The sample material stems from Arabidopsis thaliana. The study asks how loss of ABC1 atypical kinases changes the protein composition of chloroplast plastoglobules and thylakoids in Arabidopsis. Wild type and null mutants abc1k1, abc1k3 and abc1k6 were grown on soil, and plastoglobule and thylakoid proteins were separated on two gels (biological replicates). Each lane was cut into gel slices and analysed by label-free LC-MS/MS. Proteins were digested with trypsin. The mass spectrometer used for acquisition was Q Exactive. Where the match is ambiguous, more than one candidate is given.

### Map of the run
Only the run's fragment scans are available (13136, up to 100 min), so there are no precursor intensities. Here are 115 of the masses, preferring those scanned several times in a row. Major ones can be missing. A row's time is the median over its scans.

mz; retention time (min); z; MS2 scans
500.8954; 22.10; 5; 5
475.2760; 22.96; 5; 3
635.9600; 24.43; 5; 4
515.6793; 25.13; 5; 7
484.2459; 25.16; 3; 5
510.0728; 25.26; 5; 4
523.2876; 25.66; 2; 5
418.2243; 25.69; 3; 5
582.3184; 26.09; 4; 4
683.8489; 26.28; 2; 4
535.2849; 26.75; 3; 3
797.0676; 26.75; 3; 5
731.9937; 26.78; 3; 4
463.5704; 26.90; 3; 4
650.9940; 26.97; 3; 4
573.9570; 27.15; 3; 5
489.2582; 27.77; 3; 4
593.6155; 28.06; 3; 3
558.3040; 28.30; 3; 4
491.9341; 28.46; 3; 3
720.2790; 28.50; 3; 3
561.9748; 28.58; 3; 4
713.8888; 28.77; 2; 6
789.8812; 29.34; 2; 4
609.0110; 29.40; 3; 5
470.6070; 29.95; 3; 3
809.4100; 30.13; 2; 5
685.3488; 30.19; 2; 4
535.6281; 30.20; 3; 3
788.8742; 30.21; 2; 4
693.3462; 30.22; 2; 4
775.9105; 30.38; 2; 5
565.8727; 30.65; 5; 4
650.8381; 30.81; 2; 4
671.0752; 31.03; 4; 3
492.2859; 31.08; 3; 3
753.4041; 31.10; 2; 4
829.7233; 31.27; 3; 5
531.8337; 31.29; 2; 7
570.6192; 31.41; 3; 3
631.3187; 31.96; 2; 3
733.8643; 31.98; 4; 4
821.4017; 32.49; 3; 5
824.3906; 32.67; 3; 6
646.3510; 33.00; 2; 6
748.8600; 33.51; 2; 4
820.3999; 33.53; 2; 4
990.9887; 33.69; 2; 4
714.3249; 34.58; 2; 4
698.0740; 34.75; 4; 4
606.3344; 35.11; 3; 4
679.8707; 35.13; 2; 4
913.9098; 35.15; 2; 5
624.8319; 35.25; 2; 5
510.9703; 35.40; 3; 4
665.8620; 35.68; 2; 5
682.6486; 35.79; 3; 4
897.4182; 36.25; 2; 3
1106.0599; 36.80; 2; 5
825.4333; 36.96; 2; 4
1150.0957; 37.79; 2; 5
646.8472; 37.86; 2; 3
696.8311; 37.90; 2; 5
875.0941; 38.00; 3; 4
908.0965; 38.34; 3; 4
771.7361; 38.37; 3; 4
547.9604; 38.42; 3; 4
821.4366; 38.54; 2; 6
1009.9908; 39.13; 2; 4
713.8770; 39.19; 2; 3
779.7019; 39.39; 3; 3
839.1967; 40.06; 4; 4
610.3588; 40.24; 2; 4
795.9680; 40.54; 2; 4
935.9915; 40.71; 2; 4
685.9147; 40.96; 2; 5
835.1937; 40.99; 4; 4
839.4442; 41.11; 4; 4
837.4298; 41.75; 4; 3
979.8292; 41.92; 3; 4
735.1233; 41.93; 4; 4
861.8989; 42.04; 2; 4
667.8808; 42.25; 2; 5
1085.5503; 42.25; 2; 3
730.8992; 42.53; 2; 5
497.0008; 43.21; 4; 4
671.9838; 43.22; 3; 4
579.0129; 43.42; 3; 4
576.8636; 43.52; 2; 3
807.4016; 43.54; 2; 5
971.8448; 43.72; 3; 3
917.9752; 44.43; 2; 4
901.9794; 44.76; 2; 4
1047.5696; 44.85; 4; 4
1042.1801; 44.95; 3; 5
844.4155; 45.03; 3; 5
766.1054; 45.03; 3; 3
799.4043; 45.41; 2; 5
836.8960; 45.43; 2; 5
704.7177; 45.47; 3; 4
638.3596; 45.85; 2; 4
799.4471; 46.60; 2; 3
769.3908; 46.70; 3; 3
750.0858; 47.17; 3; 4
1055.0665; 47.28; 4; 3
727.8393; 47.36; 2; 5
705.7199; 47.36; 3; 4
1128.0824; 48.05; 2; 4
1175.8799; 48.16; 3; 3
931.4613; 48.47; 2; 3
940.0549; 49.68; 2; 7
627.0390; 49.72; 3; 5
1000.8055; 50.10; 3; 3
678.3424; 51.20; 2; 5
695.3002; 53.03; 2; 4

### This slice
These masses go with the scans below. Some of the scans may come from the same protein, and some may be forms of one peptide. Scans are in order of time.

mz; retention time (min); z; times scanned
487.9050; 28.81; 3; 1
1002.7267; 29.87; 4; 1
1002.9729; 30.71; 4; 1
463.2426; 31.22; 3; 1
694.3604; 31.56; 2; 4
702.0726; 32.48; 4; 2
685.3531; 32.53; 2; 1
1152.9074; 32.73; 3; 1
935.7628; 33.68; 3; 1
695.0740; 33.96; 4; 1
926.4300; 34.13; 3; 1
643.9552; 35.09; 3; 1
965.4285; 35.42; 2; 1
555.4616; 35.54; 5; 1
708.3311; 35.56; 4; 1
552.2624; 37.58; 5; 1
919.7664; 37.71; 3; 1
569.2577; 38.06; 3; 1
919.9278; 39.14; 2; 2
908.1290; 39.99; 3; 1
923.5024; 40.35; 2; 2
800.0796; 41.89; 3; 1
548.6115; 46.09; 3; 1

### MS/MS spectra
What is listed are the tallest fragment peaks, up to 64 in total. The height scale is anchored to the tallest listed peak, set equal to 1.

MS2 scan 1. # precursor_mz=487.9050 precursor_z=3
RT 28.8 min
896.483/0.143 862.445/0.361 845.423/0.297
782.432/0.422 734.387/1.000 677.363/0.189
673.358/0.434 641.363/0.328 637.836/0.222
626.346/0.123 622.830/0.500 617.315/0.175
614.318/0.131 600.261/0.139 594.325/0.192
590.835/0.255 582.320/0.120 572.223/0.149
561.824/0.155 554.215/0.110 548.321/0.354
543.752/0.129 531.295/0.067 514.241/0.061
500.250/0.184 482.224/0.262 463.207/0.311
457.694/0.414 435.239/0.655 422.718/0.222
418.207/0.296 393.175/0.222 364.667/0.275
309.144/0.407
Annotation:
734.387 y6
435.239 y3
457.694 b8(2+)
862.445 y7
548.321 y4
463.207 b4
845.423 y7-NH3
418.207 y3-NH3
364.667 b6(2+)
482.224 prec-NH3(3+)
393.175 b7(2+)
422.718 y7-H2O(2+)
677.363 y5
500.250 y8(2+)
600.261 b5
531.295 y4-NH3
514.241 b9(2+)
Rank 1: M(ox)VFS(-h2o)HQGEIPYR 80%
Protein: Ferredoxin--NADP reductase, leaf isozyme 2, chloroplastic (LFNR2, Q8W493), if the peptide is right

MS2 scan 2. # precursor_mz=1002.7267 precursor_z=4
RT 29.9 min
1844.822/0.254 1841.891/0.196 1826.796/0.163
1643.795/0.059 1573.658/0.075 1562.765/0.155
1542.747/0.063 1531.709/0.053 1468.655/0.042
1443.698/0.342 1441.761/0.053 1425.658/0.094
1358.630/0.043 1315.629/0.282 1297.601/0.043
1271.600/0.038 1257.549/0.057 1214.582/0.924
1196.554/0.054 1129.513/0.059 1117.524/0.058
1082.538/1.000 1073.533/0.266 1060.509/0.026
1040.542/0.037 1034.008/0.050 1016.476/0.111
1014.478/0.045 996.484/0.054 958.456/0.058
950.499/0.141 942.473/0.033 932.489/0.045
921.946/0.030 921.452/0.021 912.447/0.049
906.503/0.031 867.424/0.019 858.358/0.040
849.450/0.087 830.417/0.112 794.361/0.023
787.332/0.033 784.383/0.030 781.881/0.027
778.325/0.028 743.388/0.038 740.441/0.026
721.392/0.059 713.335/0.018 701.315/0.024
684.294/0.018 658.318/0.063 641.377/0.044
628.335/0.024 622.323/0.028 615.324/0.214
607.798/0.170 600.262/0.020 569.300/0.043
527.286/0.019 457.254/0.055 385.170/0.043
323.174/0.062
Annotation:
1082.538 y21(2+)
1214.582 y12
1443.698 y14
1315.629 y13
1073.533 y21-H2O(2+)
1844.822 b17
615.324 y6
1841.891 y18
607.798 y12(2+)
1826.796 b17-H2O
830.417 y8
1016.476 y10
1425.658 y14-H2O
658.318 y13(2+)
1542.747 y15
323.174 int. PPQ
1643.795 y16
1129.513 b11
1117.524 y11
1257.549 b12
1196.554 y12-H2O
1034.008 y20(2+)
912.447 y18-H2O(2+)
1014.478 b10
569.300 b6
1297.601 y13-H2O
1358.630 b13
1468.655 b14-H2O
743.388 y7
784.383 b8
921.946 y18(2+)+i
622.323 int. PPQPTT
628.335 int. PTTVQT
921.452 y18(2+)
600.262 int. PTGESQ
527.286 int. PTTVQ
867.424 b9-H2O
713.335 y14-H2O(2+)
Rank 1: ALSPAESQTEDQTQTQEPPQPTTVQTPTGESQPNGTAR 99%
Protein: Sec-independent protein translocase protein TATB, chloroplastic (TATB, Q9XH75)

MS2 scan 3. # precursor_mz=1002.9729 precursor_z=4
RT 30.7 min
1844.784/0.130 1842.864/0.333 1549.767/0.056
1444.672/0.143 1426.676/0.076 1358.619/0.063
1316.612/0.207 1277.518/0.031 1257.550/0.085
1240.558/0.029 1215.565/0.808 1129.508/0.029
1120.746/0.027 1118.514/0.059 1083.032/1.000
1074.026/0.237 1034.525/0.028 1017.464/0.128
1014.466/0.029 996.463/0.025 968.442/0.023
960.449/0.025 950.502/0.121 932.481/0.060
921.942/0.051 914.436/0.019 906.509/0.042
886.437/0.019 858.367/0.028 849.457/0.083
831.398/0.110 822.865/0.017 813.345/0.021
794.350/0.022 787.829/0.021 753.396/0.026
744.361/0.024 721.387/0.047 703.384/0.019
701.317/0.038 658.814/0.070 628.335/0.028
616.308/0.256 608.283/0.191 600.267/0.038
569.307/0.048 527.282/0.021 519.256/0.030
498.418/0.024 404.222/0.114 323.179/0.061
Relative to scan 2, this peptide measures about 0.98 Da heavier. Recurring here: scan 2's b10, b11, b12, b13 and b17. Moved by the same mass: scan 2's y6 to 616.308, y7 to 744.361, y8 to 831.398, y10 to 1017.464, y11 to 1118.514.
Annotation:
1083.032 y21(2+)
1215.565 y12
1842.864 y18
616.308 y6
1074.026 y21-H2O(2+)
1316.612 y13
608.283 y12(2+)
1444.672 y14
1844.784 b17
1017.464 y10
404.222 y4
831.398 y8
1257.550 b12
1426.676 y14-H2O
658.814 y13(2+)
1358.619 b13
1118.514 y11
921.942 y18(2+)
600.267 int. PTGESQ
519.256 y5
1014.466 b10
1129.508 b11
628.335 int. PTTVQT
960.449 y9
996.463 b10-H2O
744.361 y7
527.282 int. PTTVQ
Rank 1: ALSPAESQTEDQTQTQEPPQPTTVQTPTGESQPN(deam)GTAR 90%
Protein: Sec-independent protein translocase protein TATB, chloroplastic (TATB, Q9XH75)

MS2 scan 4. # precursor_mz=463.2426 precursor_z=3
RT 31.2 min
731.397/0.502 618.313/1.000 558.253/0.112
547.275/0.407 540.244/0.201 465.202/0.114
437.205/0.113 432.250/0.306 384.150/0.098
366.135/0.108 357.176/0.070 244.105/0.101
Annotation:
618.313 y6
731.397 y7
547.275 y5
432.250 y4
540.244 b6-H2O
558.253 b6
384.150 b4-H2O
357.176 int. IADG
Rank 1: EGQSVGVIADGIDK 90%
Protein: Ferredoxin--NADP reductase, leaf isozyme 2, chloroplastic (LFNR2, Q8W493)

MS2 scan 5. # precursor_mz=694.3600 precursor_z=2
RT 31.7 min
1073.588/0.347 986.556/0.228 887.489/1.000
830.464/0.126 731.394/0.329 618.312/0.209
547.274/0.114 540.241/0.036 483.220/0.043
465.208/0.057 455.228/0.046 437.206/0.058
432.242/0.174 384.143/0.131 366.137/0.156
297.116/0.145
Same neutral mass as scan 4, at another charge and at about the same time. Shared peaks include that scan's y4, y5, y6 and y7.
Annotation:
887.489 y9
1073.588 y11
731.394 y7
986.556 y10
618.312 y6
432.242 y4
830.464 y8
547.274 y5
483.220 b5-H2O
540.241 b6-H2O
Rank 1: EGQSVGVIADGIDK 99%
Protein: Ferredoxin--NADP reductase, leaf isozyme 2, chloroplastic (LFNR2, Q8W493)

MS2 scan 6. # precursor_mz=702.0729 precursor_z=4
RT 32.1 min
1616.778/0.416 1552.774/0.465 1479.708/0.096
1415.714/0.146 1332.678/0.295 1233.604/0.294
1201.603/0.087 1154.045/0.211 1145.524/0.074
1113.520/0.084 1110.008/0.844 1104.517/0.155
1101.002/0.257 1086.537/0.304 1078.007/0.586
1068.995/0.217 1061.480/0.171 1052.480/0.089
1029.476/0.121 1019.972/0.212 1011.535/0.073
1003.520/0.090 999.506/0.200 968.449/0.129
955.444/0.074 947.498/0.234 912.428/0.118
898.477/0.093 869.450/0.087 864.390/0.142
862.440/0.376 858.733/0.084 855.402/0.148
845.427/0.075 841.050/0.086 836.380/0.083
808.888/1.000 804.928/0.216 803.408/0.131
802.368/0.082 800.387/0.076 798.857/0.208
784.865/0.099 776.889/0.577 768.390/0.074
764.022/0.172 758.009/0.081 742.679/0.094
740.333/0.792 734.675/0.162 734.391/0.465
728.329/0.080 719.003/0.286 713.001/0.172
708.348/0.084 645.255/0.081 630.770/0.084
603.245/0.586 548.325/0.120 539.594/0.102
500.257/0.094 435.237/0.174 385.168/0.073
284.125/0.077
Annotation:
808.888 y13(2+)
1110.008 y18(2+)
740.333 y18(3+)
1078.007 y18-CH4SO(2+)
603.245 int. PGETW(diox)
776.889 y13-CH4SO(2+)
734.391 y6
1552.774 y13-CH4SO
1616.778 y13
862.440 y7
1086.537 y9
1332.678 y11
1233.604 y10
1101.002 y18-H2O(2+)
999.506 y8
435.237 y3
764.022 y19(3+)
1061.480 y17(2+)
1415.714 y12-CH4SO
864.390 y22(3+)
968.449 y15(2+)
1029.476 y17-CH4SO(2+)
548.325 y4
539.594 y13(3+)
1479.708 y12
500.257 y8(2+)
1052.480 y17-H2O(2+)
1113.520 y19-CH4SO(2+)
802.368 y20(3+)
284.125 int. DAP
800.387 y13-NH3(2+)
845.427 y7-NH3
1145.524 y19(2+)
Rank 1: ITADDAPGETW(diox)HM(ox)VFSHQGEIPYR 85%
Protein: Ferredoxin--NADP reductase, leaf isozyme 2, chloroplastic (LFNR2, Q8W493)

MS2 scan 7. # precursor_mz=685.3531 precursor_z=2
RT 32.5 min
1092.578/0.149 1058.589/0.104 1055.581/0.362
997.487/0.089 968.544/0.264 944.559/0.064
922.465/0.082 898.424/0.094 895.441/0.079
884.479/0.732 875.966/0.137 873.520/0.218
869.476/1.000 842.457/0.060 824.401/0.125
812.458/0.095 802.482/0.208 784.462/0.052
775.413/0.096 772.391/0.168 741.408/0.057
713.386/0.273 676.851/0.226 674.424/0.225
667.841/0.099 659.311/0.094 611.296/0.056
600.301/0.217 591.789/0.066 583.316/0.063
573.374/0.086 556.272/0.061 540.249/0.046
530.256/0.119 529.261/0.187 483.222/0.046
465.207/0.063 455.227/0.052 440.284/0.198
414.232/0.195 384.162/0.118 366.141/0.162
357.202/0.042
Compared with scan 5, the neutral mass is about 18.01 Da lighter. Shifted by that mass: that scan's y4 to 414.232, y5 to 529.261, y6 to 600.301, y7 to 713.386, y8 to 812.458.
Annotation:
869.476 y9
1055.581 y11
713.386 y7
968.544 y10
676.851 prec-NH3(2+)
600.301 y6
414.232 y4
529.261 y5
824.401 b9-NH3
812.458 y8
583.316 y12-H2O(2+)
540.249 b6-H2O
483.222 b5-H2O
357.202 y7(2+)
Rank 1: EGQSVGVIADGID(-h2o)K 80% / EGQSVGVIAD(-h2o)GIDK 5%
Protein: Ferredoxin--NADP reductase, leaf isozyme 2, chloroplastic (LFNR2, Q8W493)

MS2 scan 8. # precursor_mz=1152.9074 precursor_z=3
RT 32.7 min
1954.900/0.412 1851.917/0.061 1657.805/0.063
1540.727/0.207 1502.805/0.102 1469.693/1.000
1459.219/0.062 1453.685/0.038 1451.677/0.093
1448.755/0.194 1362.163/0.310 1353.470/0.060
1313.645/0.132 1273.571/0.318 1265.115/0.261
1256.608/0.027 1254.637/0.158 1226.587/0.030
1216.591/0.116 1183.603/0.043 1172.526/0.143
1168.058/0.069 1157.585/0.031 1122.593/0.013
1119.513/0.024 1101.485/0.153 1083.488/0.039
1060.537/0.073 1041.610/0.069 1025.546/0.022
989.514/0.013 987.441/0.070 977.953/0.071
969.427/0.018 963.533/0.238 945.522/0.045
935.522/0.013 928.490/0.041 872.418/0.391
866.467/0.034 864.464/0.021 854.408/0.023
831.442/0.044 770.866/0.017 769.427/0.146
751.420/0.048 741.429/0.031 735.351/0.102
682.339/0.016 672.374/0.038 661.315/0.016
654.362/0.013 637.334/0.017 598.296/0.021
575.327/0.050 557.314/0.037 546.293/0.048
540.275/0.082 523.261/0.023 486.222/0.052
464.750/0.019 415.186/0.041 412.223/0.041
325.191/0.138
Annotation:
1469.693 y14
1954.900 y19
872.418 y8
1273.571 y12
1362.163 y27(2+)
1265.115 y25(2+)
1540.727 y15
1101.485 y10
1172.526 y11
325.191 int. PVQ
1313.645 y26(2+)
1216.591 y24(2+)
735.351 y14(2+)
1502.805 b15
1451.677 y14-H2O
540.275 b5
977.953 y19(2+)
987.441 y9
1168.058 y23(2+)
1459.219 y29(2+)
486.222 int. PSTEA
546.293 y5
831.442 b8
415.186 int. PSTE
928.490 b9
412.223 b4
1083.488 y10-H2O
1256.608 y25-NH3(2+)
854.408 y8-H2O
523.261 b5-NH3
1025.546 b10
969.427 y9-H2O
770.866 y15(2+)
637.334 b6
661.315 y6
1122.593 b11
Rank 1: TNPVQPPPPPPPPSVPSTEAPVTANDPNDSQSPK 99%
Protein: Sec-independent protein translocase protein TATB, chloroplastic (TATB, Q9XH75)

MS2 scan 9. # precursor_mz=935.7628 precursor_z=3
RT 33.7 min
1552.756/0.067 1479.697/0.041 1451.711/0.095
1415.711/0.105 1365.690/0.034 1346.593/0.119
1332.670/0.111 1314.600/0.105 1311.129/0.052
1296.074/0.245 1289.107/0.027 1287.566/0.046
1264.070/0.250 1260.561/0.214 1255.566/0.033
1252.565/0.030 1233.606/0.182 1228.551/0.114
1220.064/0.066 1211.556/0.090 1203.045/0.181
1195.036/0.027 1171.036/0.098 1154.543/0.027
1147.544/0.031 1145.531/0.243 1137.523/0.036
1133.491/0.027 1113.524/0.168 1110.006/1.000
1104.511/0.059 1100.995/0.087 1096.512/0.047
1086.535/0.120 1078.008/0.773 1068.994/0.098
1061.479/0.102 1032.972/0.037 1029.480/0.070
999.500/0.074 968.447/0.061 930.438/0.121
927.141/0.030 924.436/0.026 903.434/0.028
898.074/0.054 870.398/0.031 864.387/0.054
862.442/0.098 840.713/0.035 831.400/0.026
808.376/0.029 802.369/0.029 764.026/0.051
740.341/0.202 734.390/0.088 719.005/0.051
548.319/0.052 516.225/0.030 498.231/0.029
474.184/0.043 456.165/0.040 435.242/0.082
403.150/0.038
Same neutral mass as scan 6, at another charge, but 2 min later. Shared peaks include scan 6's y10, y11, y12, y15(2+), y17(2+), y18(2+), y19(2+) and y22(3+).
Annotation:
1110.006 y18(2+)
1078.008 y18-CH4SO(2+)
1264.070 y22-CH4SO(2+)
1296.074 y22(2+)
1145.531 y19(2+)
1260.561 y21(2+)
1233.606 y10
1203.045 y20(2+)
1113.524 y19-CH4SO(2+)
1086.535 y9
1346.593 y23(2+)
1228.551 y21-CH4SO(2+)
1332.670 y11
1415.711 y12-CH4SO
1314.600 y23-CH4SO(2+)
1061.479 y17(2+)
1171.036 y20-CH4SO(2+)
862.442 y7
734.390 y6
1100.995 y18-H2O(2+)
435.242 y3
999.500 y8
1029.480 y17-CH4SO(2+)
968.447 y15(2+)
864.387 y22(3+)
548.319 y4
1287.566 y22-NH3(2+)
1479.697 y12
403.150 int. TADD
1032.972 y16(2+)
870.398 b9
516.225 b5
Rank 1: ITADDAPGETW(diox)HM(ox)VFSHQGEIPYR 85%
Protein: Ferredoxin--NADP reductase, leaf isozyme 2, chloroplastic (LFNR2, Q8W493)

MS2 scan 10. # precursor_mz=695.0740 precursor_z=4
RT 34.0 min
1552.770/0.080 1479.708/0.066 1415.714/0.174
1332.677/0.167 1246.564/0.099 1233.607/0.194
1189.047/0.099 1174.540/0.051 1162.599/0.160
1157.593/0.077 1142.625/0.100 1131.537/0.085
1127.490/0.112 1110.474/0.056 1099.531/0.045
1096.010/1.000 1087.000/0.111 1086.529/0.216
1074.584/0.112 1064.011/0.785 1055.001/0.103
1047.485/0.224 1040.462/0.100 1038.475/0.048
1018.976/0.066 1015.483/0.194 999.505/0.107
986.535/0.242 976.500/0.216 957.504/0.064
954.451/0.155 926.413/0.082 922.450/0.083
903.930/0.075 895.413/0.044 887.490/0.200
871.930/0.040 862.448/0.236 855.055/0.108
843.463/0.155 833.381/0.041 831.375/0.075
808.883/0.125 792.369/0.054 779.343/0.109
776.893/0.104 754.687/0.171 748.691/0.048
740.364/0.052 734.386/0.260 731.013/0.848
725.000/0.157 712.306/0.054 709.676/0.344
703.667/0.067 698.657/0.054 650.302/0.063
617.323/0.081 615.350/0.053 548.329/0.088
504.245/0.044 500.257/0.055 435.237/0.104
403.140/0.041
Relative to scan 6, this peptide measures about 28.00 Da lighter. Recurring here: that scan's y7, y8, y8(2+), y9, y10, y11, y12 and y13(2+). Shifted by that mass, divided by the ion's charge: scan 6's y15(2+) to 954.451, y17(2+) to 1047.485, y18(2+) to 1096.010, y18(3+) to 731.013, y19(2+) to 1131.537.
Annotation:
1096.010 y18(2+)
731.013 y18(3+)
1064.011 y18-CH4SO(2+)
734.386 y6
862.448 y7
1047.485 y17(2+)
1086.529 y9
1015.483 y17-CH4SO(2+)
1233.607 y10
1415.714 y12-CH4SO
754.687 y19(3+)
1332.677 y11
954.451 y15(2+)
808.883 y13(2+)
1087.000 y18-H2O(2+)
855.055 y22(3+)
999.505 y8
435.237 y3
776.893 y13-CH4SO(2+)
1246.564 y21(2+)
1189.047 y20(2+)
548.329 y4
1131.537 y19(2+)
922.450 y15-CH4SO(2+)
1552.770 y13-CH4SO
831.375 y21(3+)
903.930 y14(2+)
1479.708 y12
1018.976 y16(2+)
500.257 y8(2+)
698.657 y17(3+)
712.306 int. PGETW(kyn)H
740.364 y12(2+)
1038.475 y17-H2O(2+)
1099.531 y19-CH4SO(2+)
895.413 y14-NH3(2+)
871.930 y14-CH4SO(2+)
Rank 1: ITADDAPGETW(kyn)HM(ox)VFSHQGEIPYR 90%
Protein: Ferredoxin--NADP reductase, leaf isozyme 2, chloroplastic (LFNR2, Q8W493)

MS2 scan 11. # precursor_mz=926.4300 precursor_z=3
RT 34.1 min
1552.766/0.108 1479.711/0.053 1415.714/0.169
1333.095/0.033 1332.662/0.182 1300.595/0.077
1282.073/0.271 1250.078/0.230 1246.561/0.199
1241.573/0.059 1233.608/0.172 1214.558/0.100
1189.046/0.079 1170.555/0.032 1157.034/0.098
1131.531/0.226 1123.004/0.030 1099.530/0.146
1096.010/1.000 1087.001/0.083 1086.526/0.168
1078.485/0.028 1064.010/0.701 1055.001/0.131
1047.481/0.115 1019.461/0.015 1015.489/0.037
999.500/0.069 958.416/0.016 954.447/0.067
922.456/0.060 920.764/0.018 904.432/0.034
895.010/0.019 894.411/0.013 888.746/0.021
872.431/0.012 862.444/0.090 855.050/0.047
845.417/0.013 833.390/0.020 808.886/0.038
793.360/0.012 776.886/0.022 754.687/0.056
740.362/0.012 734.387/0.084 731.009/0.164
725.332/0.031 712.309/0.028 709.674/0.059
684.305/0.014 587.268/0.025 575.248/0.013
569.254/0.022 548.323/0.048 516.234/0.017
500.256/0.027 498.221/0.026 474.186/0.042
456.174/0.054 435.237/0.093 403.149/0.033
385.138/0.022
Same neutral mass as scan 10, in a different charge state and at about the same time. Shared peaks include that scan's y13(2+), y15(2+), y17(2+), y18(2+), y19(2+), y20(2+), y21(2+) and y22(3+).
Annotation:
1096.010 y18(2+)
1064.010 y18-CH4SO(2+)
1282.073 y22(2+)
1250.078 y22-CH4SO(2+)
1131.531 y19(2+)
1246.561 y21(2+)
1332.662 y11
1233.608 y10
1415.714 y12-CH4SO
1086.526 y9
1099.530 y19-CH4SO(2+)
1047.481 y17(2+)
1552.766 y13-CH4SO
1214.558 y21-CH4SO(2+)
1157.034 y20-CH4SO(2+)
435.237 y3
862.444 y7
734.387 y6
1087.001 y18-H2O(2+)
1189.046 y20(2+)
999.500 y8
954.447 y15(2+)
922.456 y15-CH4SO(2+)
1479.711 y12
548.323 y4
855.050 y22(3+)
808.886 y13(2+)
1015.489 y17-CH4SO(2+)
403.149 int. TADD
1123.004 y19-NH3(2+)
712.309 int. PGETW(kyn)H
500.256 y8(2+)
498.221 b5-H2O
587.268 b6
569.254 b6-H2O
776.886 y13-CH4SO(2+)
920.764 prec-NH3(3+)
516.234 b5
958.416 b17(2+)
845.417 y7-NH3
575.248 int. PGETW(kyn)
740.362 y12(2+)
Rank 1: ITADDAPGETW(kyn)HM(ox)VFSHQGEIPYR 85%
Protein: Ferredoxin--NADP reductase, leaf isozyme 2, chloroplastic (LFNR2, Q8W493)

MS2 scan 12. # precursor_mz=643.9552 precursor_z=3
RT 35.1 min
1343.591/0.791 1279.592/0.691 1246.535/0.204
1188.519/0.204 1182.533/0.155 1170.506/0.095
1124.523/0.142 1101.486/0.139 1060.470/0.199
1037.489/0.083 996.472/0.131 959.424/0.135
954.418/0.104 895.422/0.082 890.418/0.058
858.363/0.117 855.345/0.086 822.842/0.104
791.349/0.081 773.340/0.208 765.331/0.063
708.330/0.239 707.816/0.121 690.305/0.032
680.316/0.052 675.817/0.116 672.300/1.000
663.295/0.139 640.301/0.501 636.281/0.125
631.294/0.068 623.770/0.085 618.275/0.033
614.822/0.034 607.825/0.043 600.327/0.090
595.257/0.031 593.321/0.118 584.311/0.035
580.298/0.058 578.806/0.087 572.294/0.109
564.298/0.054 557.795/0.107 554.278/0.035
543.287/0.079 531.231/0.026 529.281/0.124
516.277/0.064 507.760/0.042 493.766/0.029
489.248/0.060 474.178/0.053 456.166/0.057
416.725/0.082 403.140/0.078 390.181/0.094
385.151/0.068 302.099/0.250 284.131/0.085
Against scan 10, this peptide measures about 847.42 Da lighter. Moved by the same mass, divided by the ion's charge: scan 10's y16(2+) to 595.257 (y9(2+) here), y17(2+) to 623.770 (y10(2+) here), y18(2+) to 672.300 (y11(2+) here), y19(2+) to 707.816 (y12(2+) here), y20(2+) to 765.331 (y13(2+) here).
Annotation:
672.300 y11(2+)
1343.591 y11
1279.592 y11-CH4SO
640.301 y11-CH4SO(2+)
302.099 int. ADD
773.340 y6
1246.535 y10
1060.470 y8
1182.533 y10-CH4SO
663.295 y11-H2O(2+)
959.424 y7
996.472 y8-CH4SO
636.281 y5
707.816 y12(2+)
858.363 y15(2+)
675.817 y12-CH4SO(2+)
822.842 y14(2+)
390.181 y3
623.770 y10(2+)
895.422 y7-CH4SO
765.331 y13(2+)
489.248 y4
618.275 y5-H2O
595.257 y9(2+)
Rank 1: ITADDAPGETWHM(ox)VFSH 99%
Protein: Ferredoxin--NADP reductase, leaf isozyme 2, chloroplastic (LFNR2, Q8W493)

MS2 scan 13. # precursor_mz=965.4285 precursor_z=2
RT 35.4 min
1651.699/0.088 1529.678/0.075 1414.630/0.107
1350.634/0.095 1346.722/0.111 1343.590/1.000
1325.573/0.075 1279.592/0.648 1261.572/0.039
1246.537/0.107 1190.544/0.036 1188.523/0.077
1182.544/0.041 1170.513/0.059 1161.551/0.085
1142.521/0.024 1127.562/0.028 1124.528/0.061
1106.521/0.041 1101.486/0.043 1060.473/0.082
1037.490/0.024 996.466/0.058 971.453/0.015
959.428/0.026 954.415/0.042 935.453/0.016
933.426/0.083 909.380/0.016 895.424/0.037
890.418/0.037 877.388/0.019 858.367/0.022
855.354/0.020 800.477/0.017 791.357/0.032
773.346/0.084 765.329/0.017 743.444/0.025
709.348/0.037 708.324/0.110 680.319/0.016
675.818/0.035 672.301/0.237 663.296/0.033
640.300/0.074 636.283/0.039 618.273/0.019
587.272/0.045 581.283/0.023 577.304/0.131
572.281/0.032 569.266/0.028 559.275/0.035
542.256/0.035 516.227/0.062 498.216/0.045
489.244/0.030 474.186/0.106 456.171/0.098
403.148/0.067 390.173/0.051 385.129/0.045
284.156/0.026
Same neutral mass as scan 12, at another charge and at about the same time. Shared peaks include that scan's y6, y7, y8, y10, y11, y11(2+), y13(2+) and y15(2+).
Annotation:
1343.590 y11
1279.592 y11-CH4SO
672.301 y11(2+)
1246.537 y10
1414.630 y12
1350.634 y12-CH4SO
773.346 y6
933.426 prec-CH4SO(2+)
1060.473 y8
1529.678 y13
1325.573 y11-H2O
640.300 y11-CH4SO(2+)
403.148 int. TADD
516.227 b5
390.173 y3
498.216 b5-H2O
587.272 b6
1182.544 y10-CH4SO
636.283 y5
709.348 y6-CH4SO
895.424 y7-CH4SO
559.275 a6
663.296 y11-H2O(2+)
489.244 y4
569.266 b6-H2O
959.428 y7
858.367 y15(2+)
618.273 y5-H2O
765.329 y13(2+)
971.453 b10
Rank 1: ITADDAPGETWHM(ox)VFSH 99%
Protein: Ferredoxin--NADP reductase, leaf isozyme 2, chloroplastic (LFNR2, Q8W493)

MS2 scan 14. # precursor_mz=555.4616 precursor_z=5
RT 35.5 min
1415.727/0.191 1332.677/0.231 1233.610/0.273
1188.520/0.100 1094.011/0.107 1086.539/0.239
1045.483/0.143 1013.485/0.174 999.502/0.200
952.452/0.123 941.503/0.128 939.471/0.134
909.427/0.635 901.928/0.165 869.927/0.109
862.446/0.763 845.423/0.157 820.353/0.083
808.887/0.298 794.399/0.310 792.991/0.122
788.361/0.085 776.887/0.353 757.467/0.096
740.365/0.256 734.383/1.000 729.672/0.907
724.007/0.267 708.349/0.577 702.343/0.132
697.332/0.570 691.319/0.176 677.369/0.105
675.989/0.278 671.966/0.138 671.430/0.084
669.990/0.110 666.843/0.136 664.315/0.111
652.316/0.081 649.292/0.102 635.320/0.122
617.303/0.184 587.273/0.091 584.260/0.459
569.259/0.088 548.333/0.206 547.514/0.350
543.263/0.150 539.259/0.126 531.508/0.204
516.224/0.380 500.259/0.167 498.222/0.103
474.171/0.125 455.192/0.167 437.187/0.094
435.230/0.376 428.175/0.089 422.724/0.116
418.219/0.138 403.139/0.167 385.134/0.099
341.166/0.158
Compared with scan 10, the neutral mass is about 4.00 Da lighter. The peaks in common include scan 10's y7, y8, y8(2+), y9, y10, y11, y12(2+) and y13(2+). Moved by the same mass, divided by the ion's charge: scan 10's y14(2+) to 901.928, y15(2+) to 952.452, y17(2+) to 1045.483, y17(3+) to 697.332, y18(2+) to 1094.011.
Annotation:
734.383 y6
729.672 y18(3+)
862.446 y7
697.332 y17(3+)
516.224 b5
435.230 y3
776.887 y13-CH4SO(2+)
808.887 y13(2+)
1233.610 y10
740.365 y12(2+)
1086.539 y9
1332.677 y11
999.502 y8
617.303 y10(2+)
1013.485 y17-CH4SO(2+)
500.259 y8(2+)
901.928 y14(2+)
845.423 y7-NH3
1045.483 y17(2+)
666.843 y11(2+)
952.452 y15(2+)
422.724 y7-H2O(2+)
869.927 y14-CH4SO(2+)
1094.011 y18(2+)
677.369 y5
498.222 b5-H2O
587.273 b6
569.259 b6-H2O
Rank 1: ITADDAPGETWHM(ox)VFSHQGEIPYR 99%
Protein: Ferredoxin--NADP reductase, leaf isozyme 2, chloroplastic (LFNR2, Q8W493)

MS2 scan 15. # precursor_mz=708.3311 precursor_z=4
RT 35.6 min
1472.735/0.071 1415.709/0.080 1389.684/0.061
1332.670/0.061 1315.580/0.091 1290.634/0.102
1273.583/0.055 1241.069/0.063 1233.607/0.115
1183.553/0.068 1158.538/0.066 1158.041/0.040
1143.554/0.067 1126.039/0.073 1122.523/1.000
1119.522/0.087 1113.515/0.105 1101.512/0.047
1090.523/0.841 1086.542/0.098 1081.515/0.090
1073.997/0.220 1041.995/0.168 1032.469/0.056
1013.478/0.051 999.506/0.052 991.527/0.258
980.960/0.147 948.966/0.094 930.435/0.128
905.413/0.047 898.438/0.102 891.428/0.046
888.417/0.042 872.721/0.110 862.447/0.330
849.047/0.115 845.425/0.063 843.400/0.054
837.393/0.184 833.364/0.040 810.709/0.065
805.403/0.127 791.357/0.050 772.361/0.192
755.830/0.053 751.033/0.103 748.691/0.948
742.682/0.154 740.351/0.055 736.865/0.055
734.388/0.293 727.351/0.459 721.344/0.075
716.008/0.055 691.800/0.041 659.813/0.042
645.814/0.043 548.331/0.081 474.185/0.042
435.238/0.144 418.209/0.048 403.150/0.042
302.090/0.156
Against scan 14, the neutral mass is about 57.02 Da heavier. The peaks in common include that scan's y3, y6, y7, y8, y9, y10, y11 and y12(2+). Shifted by that mass, divided by the ion's charge: that scan's y13(2+) to 837.393, y14(2+) to 930.435, y15(2+) to 980.960, y17(2+) to 1073.997, y18(2+) to 1122.523.
Annotation:
1122.523 y18(2+)
748.691 y18(3+)
1090.523 y18-CH4SO(2+)
862.447 y7
734.388 y6
1073.997 y17(2+)
772.361 y19(3+)
837.393 y13(2+)
1041.995 y17-CH4SO(2+)
980.960 y15(2+)
435.238 y3
930.435 y14(2+)
805.403 y13-CH4SO(2+)
1233.607 y10
849.047 y21(3+)
872.721 y22(3+)
1113.515 y18-H2O(2+)
898.438 y14-CH4SO(2+)
1086.542 y9
948.966 y15-CH4SO(2+)
1415.709 y12-CH4SO
1126.039 y19-CH4SO(2+)
1158.538 y19(2+)+i
810.709 y20(3+)
845.425 y7-NH3
1332.670 y11
740.351 y12(2+)
999.506 y8
418.209 y3-NH3
403.150 int. TADD
1158.041 y19(2+)
Rank 1: ITADDAPGETWH(cam)M(ox)VFSHQGEIPYR 65% / ITADDAPGETWHM(ox)VFSH(cam)QGEIPYR 5%
Protein: Ferredoxin--NADP reductase, leaf isozyme 2, chloroplastic (LFNR2, Q8W493), if the peptide is right

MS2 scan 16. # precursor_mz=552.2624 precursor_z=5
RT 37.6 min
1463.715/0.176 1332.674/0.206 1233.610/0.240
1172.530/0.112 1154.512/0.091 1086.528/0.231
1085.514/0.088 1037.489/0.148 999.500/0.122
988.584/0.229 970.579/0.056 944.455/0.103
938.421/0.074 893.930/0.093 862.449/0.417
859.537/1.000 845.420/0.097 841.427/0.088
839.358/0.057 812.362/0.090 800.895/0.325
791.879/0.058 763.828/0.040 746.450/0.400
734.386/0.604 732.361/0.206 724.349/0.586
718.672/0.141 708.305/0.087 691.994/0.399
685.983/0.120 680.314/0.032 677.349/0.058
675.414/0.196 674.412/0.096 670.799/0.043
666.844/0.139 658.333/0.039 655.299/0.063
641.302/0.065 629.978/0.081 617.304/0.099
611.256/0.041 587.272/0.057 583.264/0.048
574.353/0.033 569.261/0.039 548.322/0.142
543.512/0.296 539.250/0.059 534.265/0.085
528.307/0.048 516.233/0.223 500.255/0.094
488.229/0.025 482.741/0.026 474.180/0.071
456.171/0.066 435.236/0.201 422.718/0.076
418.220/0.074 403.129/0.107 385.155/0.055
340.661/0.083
Relative to scan 14, the neutral mass is about 16.00 Da lighter. Shared peaks include that scan's y7, y8, y8(2+), y9, y10, y10(2+), y11 and y11(2+). Moved by the same mass, divided by the ion's charge: that scan's y12(2+) to 732.361, y13(2+) to 800.895, y14(2+) to 893.930, y15(2+) to 944.455, y17(2+) to 1037.489.
Annotation:
734.386 y6
724.349 y18(3+)
862.449 y7
691.994 y17(3+)
800.895 y13(2+)
1233.610 y10
1086.528 y9
516.233 b5
732.361 y12(2+)
1332.674 y11
435.236 y3
1463.715 y12
1037.489 y17(2+)
548.322 y4
666.844 y11(2+)
999.500 y8
944.455 y15(2+)
617.304 y10(2+)
845.420 y7-NH3
500.255 y8(2+)
893.930 y14(2+)
534.265 y13(3+)
629.978 y15(3+)
422.718 y7-H2O(2+)
791.879 y13-H2O(2+)
587.272 b6
658.333 y11-NH3(2+)
569.261 b6-H2O
Rank 1: ITADDAPGETWHMVFSHQGEIPYR 99%
Protein: Ferredoxin--NADP reductase, leaf isozyme 2, chloroplastic (LFNR2, Q8W493)

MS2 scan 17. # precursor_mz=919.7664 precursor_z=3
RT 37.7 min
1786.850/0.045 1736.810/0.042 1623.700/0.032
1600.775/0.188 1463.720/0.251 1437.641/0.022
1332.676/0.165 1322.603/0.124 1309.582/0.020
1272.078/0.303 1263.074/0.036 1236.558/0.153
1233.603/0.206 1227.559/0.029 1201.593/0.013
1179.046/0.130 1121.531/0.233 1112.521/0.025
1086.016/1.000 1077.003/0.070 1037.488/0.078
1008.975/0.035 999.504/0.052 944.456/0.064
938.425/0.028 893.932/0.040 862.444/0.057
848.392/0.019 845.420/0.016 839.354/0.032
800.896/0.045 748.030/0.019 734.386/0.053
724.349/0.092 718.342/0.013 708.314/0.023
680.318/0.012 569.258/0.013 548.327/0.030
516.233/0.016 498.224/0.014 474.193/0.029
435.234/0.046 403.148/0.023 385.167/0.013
Same neutral mass as scan 16, in a different charge state and at about the same time. Shared peaks include that scan's y8, y10, y11, y12, y13(2+), y14(2+), y15(2+) and y17(2+).
Annotation:
1086.016 y18(2+)
1272.078 y22(2+)
1463.720 y12
1121.531 y19(2+)
1233.603 y10
1600.775 y13
1332.676 y11
1236.558 y21(2+)
1179.046 y20(2+)
1322.603 y23(2+)
1037.488 y17(2+)
1077.003 y18-H2O(2+)
944.456 y15(2+)
862.444 y7
734.386 y6
999.504 y8
435.234 y3
1786.850 y14
800.896 y13(2+)
893.932 y14(2+)
1263.074 y22-H2O(2+)
1008.975 y16(2+)
548.327 y4
1227.559 y21-H2O(2+)
1112.521 y19-H2O(2+)
403.148 int. TADD
708.314 int. PGETWH
848.392 y22(3+)
516.233 b5
845.420 y7-NH3
498.224 b5-H2O
569.258 b6-H2O
Rank 1: ITADDAPGETWHMVFSHQGEIPYR 99%
Protein: Ferredoxin--NADP reductase, leaf isozyme 2, chloroplastic (LFNR2, Q8W493)

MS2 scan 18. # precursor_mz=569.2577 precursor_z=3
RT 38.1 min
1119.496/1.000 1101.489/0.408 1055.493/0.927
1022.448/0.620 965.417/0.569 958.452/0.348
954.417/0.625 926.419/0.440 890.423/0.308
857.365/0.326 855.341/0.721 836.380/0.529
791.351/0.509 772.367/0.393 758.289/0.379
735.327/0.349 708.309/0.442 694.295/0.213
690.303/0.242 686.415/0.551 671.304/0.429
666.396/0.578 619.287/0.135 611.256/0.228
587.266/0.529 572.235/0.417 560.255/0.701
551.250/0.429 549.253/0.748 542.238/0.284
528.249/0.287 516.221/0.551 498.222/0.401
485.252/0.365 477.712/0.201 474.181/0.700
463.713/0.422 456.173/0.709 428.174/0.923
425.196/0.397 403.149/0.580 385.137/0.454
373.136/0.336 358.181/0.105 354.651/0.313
Against scan 13, the neutral mass is about 224.09 Da lighter. The peaks in common include that scan's b5 and b6. Moved by the same mass: scan 13's y6 to 549.253 (y4 here), y7 to 735.327 (y5 here), y8 to 836.380 (y6 here), y10 to 1022.448 (y8 here), y11 to 1119.496 (y9 here).
Annotation:
1119.496 y9
1055.493 y9-CH4SO
549.253 y4
560.255 y9(2+)
1022.448 y8
403.149 int. TADD
965.417 y7
516.221 b5
836.380 y6
587.266 b6
708.309 int. PGETWH
551.250 y9-H2O(2+)
572.235 int. TWHM(ox)
1101.489 y9-H2O
498.222 b5-H2O
425.196 int. TWH
485.252 y4-CH4SO
735.327 y5
373.136 int. ADDA
528.249 y9-CH4SO(2+)
Rank 1: ITADDAPGETWHM(ox)VF 85% / ITADDAPGETWH(ox)MVF 15%
Protein: Ferredoxin--NADP reductase, leaf isozyme 2, chloroplastic (LFNR2, Q8W493)

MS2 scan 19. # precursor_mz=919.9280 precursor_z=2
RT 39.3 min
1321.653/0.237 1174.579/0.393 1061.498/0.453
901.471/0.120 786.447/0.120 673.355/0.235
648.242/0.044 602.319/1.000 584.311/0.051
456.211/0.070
Annotation:
602.319 y6
1061.498 y10
1174.579 y11
1321.653 y12
673.355 y7
901.471 y9
786.447 y8
456.211 int. PGSDV
584.311 y6-H2O
648.242 b6-NH3
Rank 1: GVC(cam)SNFLC(cam)DLAPGSDVK 90%
Protein: Ferredoxin--NADP reductase, leaf isozyme 2, chloroplastic (LFNR2, Q8W493)

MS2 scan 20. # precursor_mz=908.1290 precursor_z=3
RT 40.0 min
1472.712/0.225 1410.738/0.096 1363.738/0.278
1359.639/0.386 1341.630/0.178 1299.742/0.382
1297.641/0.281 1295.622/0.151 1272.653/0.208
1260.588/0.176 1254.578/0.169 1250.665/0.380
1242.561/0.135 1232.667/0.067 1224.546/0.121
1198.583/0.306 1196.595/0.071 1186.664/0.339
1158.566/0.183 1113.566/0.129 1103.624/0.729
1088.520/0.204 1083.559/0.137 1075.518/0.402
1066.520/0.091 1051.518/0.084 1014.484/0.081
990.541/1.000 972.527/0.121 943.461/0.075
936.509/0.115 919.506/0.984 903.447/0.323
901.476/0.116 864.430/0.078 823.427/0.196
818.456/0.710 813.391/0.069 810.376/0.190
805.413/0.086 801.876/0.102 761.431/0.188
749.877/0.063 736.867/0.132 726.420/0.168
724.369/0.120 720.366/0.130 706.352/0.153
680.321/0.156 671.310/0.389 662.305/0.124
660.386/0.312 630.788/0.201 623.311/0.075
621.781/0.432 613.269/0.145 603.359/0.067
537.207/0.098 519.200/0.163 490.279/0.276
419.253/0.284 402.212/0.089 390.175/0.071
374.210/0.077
Annotation:
990.541 y10
919.506 y9
1103.624 y11
818.456 y8
621.781 b11-H2O(2+)
671.310 b12-H2O(2+)
1359.639 b12
1299.742 y13-CH4SO
1250.665 y12
1186.664 y12-CH4SO
660.386 y6
1363.738 y13
490.279 y4
1472.712 b13
630.788 b11(2+)
810.376 b14(2+)
761.431 y7
1341.630 b12-H2O
519.200 b4-H2O
680.321 b12(2+)
1242.561 b11-H2O
736.867 b13(2+)
972.527 y10-H2O
801.876 b14-NH3(2+)
537.207 b4
402.212 y3-NH3
1051.518 b20-H2O(2+)
374.210 int. IM(ox)L
603.359 y5
1232.667 y12-H2O
Rank 1: EMLM(diox)PKDPNATVIM(ox)LATGTGIAPFR 85% / EM(diox)LMPKDPNATVIM(ox)LATGTGIAPFR 5%
Protein: Ferredoxin--NADP reductase, leaf isozyme 2, chloroplastic (LFNR2, Q8W493)

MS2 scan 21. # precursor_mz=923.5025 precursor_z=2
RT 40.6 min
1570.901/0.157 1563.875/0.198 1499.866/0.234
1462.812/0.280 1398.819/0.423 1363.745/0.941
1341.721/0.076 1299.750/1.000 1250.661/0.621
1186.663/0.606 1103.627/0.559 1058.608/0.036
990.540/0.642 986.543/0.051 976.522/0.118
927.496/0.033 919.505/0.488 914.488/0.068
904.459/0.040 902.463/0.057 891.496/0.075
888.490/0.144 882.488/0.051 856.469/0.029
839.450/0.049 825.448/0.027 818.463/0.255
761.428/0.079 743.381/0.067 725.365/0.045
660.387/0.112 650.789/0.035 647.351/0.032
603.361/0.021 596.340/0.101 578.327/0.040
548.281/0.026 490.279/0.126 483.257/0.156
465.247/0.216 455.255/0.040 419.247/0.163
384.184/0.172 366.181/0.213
Relative to scan 20, the neutral mass is about 876.37 Da lighter. Shared peaks include that scan's y6, y7, y8, y9, y10, y11, y12 and y13. Shifted by that mass: that scan's b12 to 483.257 (b5 here), b13 to 596.340 (b6 here).
Annotation:
1299.750 y13-CH4SO
1363.745 y13
990.540 y10
1250.661 y12
1186.663 y12-CH4SO
1103.627 y11
919.505 y9
1398.819 y14-CH4SO
1462.812 y14
818.463 y8
1499.866 y15-CH4SO
465.247 b5-H2O
366.181 b4-H2O
1563.875 y15
384.184 b4
419.247 y3
1570.901 y16-CH4SO
483.257 b5
490.279 y4
660.387 y6
596.340 b6
761.428 y7
914.488 prec-H2O(2+)
743.381 b7
902.463 y9-NH3
725.365 b7-H2O
578.327 b6-H2O
927.496 b9
856.469 b8
603.361 y5
Rank 1: PNATVIM(ox)LATGTGIAPFR 99%
Protein: Ferredoxin--NADP reductase, leaf isozyme 2, chloroplastic (LFNR2, Q8W493)

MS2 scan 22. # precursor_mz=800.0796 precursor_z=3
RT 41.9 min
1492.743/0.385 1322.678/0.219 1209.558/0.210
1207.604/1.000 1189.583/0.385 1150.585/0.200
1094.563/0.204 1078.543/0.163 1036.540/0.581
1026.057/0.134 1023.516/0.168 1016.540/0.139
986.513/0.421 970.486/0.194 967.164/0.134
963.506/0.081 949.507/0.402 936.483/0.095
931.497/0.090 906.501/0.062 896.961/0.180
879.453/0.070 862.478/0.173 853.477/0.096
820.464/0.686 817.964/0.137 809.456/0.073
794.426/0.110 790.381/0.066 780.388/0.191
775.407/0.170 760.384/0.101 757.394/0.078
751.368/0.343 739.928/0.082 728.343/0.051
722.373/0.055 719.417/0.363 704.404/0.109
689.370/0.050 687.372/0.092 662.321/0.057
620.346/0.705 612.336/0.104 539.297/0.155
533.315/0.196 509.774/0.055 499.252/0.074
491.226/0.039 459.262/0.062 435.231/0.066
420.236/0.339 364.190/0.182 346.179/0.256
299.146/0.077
Annotation:
1207.604 y11
620.346 y5
820.464 y7
1036.540 y9
949.507 y8
1492.743 y14
1189.583 y11-H2O
719.417 y6
346.179 b3-H2O
1150.585 y10
533.315 y4
364.190 b3
775.407 b8-H2O
1078.543 b11
931.497 y8-H2O
906.501 b9
459.262 b4-H2O
509.774 y9-H2O(2+)
722.373 b7
Rank 1: LYSIASSALGDLGNSETVSLC(pam)VK 75%
Protein: Ferredoxin--NADP reductase, leaf isozyme 2, chloroplastic (LFNR2, Q8W493), if the peptide is right

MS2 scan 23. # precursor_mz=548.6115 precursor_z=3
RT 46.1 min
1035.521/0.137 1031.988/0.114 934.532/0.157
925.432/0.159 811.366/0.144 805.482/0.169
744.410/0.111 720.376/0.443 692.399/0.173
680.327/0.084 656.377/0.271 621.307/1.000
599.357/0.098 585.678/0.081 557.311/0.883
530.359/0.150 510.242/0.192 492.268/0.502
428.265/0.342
Annotation:
621.307 y5
557.311 y5-CH4SO
492.268 y4
720.376 y6
428.265 y4-CH4SO
656.377 y6-CH4SO
510.242 b4
811.366 b7
1035.521 y9
Rank 1: SFQFVSDLVEGLM(ox)R 90%
Protein: UDP-glucuronic acid decarboxylase 2 (UXS2, Q9LZI2) (or a close relative)

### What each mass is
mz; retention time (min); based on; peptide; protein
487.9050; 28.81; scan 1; M(ox)VFS(-h2o)HQGEIPYR (uncertain); LFNR2, if the peptide is right
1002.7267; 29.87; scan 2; ALSPAESQTEDQTQTQEPPQPTTVQTPTGESQPNGTAR; TATB
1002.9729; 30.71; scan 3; ALSPAESQTEDQTQTQEPPQPTTVQTPTGESQPN(deam)GTAR; TATB
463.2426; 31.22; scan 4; EGQSVGVIADGIDK; LFNR2
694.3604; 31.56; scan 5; EGQSVGVIADGIDK; LFNR2
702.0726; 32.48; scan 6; ITADDAPGETW(diox)HM(ox)VFSHQGEIPYR; LFNR2
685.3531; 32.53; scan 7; EGQSVGVIADGID(-h2o)K (site uncertain); LFNR2
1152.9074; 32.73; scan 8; TNPVQPPPPPPPPSVPSTEAPVTANDPNDSQSPK; TATB
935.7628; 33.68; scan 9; ITADDAPGETW(diox)HM(ox)VFSHQGEIPYR; LFNR2
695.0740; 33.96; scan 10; ITADDAPGETW(kyn)HM(ox)VFSHQGEIPYR; LFNR2
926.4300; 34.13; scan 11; ITADDAPGETW(kyn)HM(ox)VFSHQGEIPYR; LFNR2
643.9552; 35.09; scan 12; ITADDAPGETWHM(ox)VFSH; LFNR2
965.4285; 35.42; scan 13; ITADDAPGETWHM(ox)VFSH; LFNR2
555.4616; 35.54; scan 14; ITADDAPGETWHM(ox)VFSHQGEIPYR; LFNR2
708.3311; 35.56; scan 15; ITADDAPGETWH(cam)M(ox)VFSHQGEIPYR (uncertain); LFNR2, if the peptide is right
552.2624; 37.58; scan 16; ITADDAPGETWHMVFSHQGEIPYR; LFNR2
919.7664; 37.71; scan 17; ITADDAPGETWHMVFSHQGEIPYR; LFNR2
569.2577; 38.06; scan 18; ITADDAPGETWHM(ox)VF (site uncertain); LFNR2
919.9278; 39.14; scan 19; GVC(cam)SNFLC(cam)DLAPGSDVK; LFNR2
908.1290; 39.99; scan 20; EMLM(diox)PKDPNATVIM(ox)LATGTGIAPFR (site uncertain); LFNR2
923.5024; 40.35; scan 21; PNATVIM(ox)LATGTGIAPFR; LFNR2
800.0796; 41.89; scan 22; LYSIASSALGDLGNSETVSLC(pam)VK (uncertain); LFNR2, if the peptide is right
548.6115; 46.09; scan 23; SFQFVSDLVEGLM(ox)R; UXS2 (or a close relative)

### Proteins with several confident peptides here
- Scans 2, 3 and 8: 2 peptides of Sec-independent protein translocase protein TATB, chloroplastic (TATB, Q9XH75). These scans cover residues 162-195 and 212-249 of its 260 residues.
- Scans 4, 5, 6, 7, 9, 10, 11, 12, 13, 14, 16, 17, 18, 19, 20 and 21: 7 peptides of Ferredoxin--NADP reductase, leaf isozyme 2, chloroplastic (LFNR2, Q8W493). These scans cover residues 103-140, 185-201 and 209-233 of its 369 residues. Scans 1, 15 and 22 may belong here too.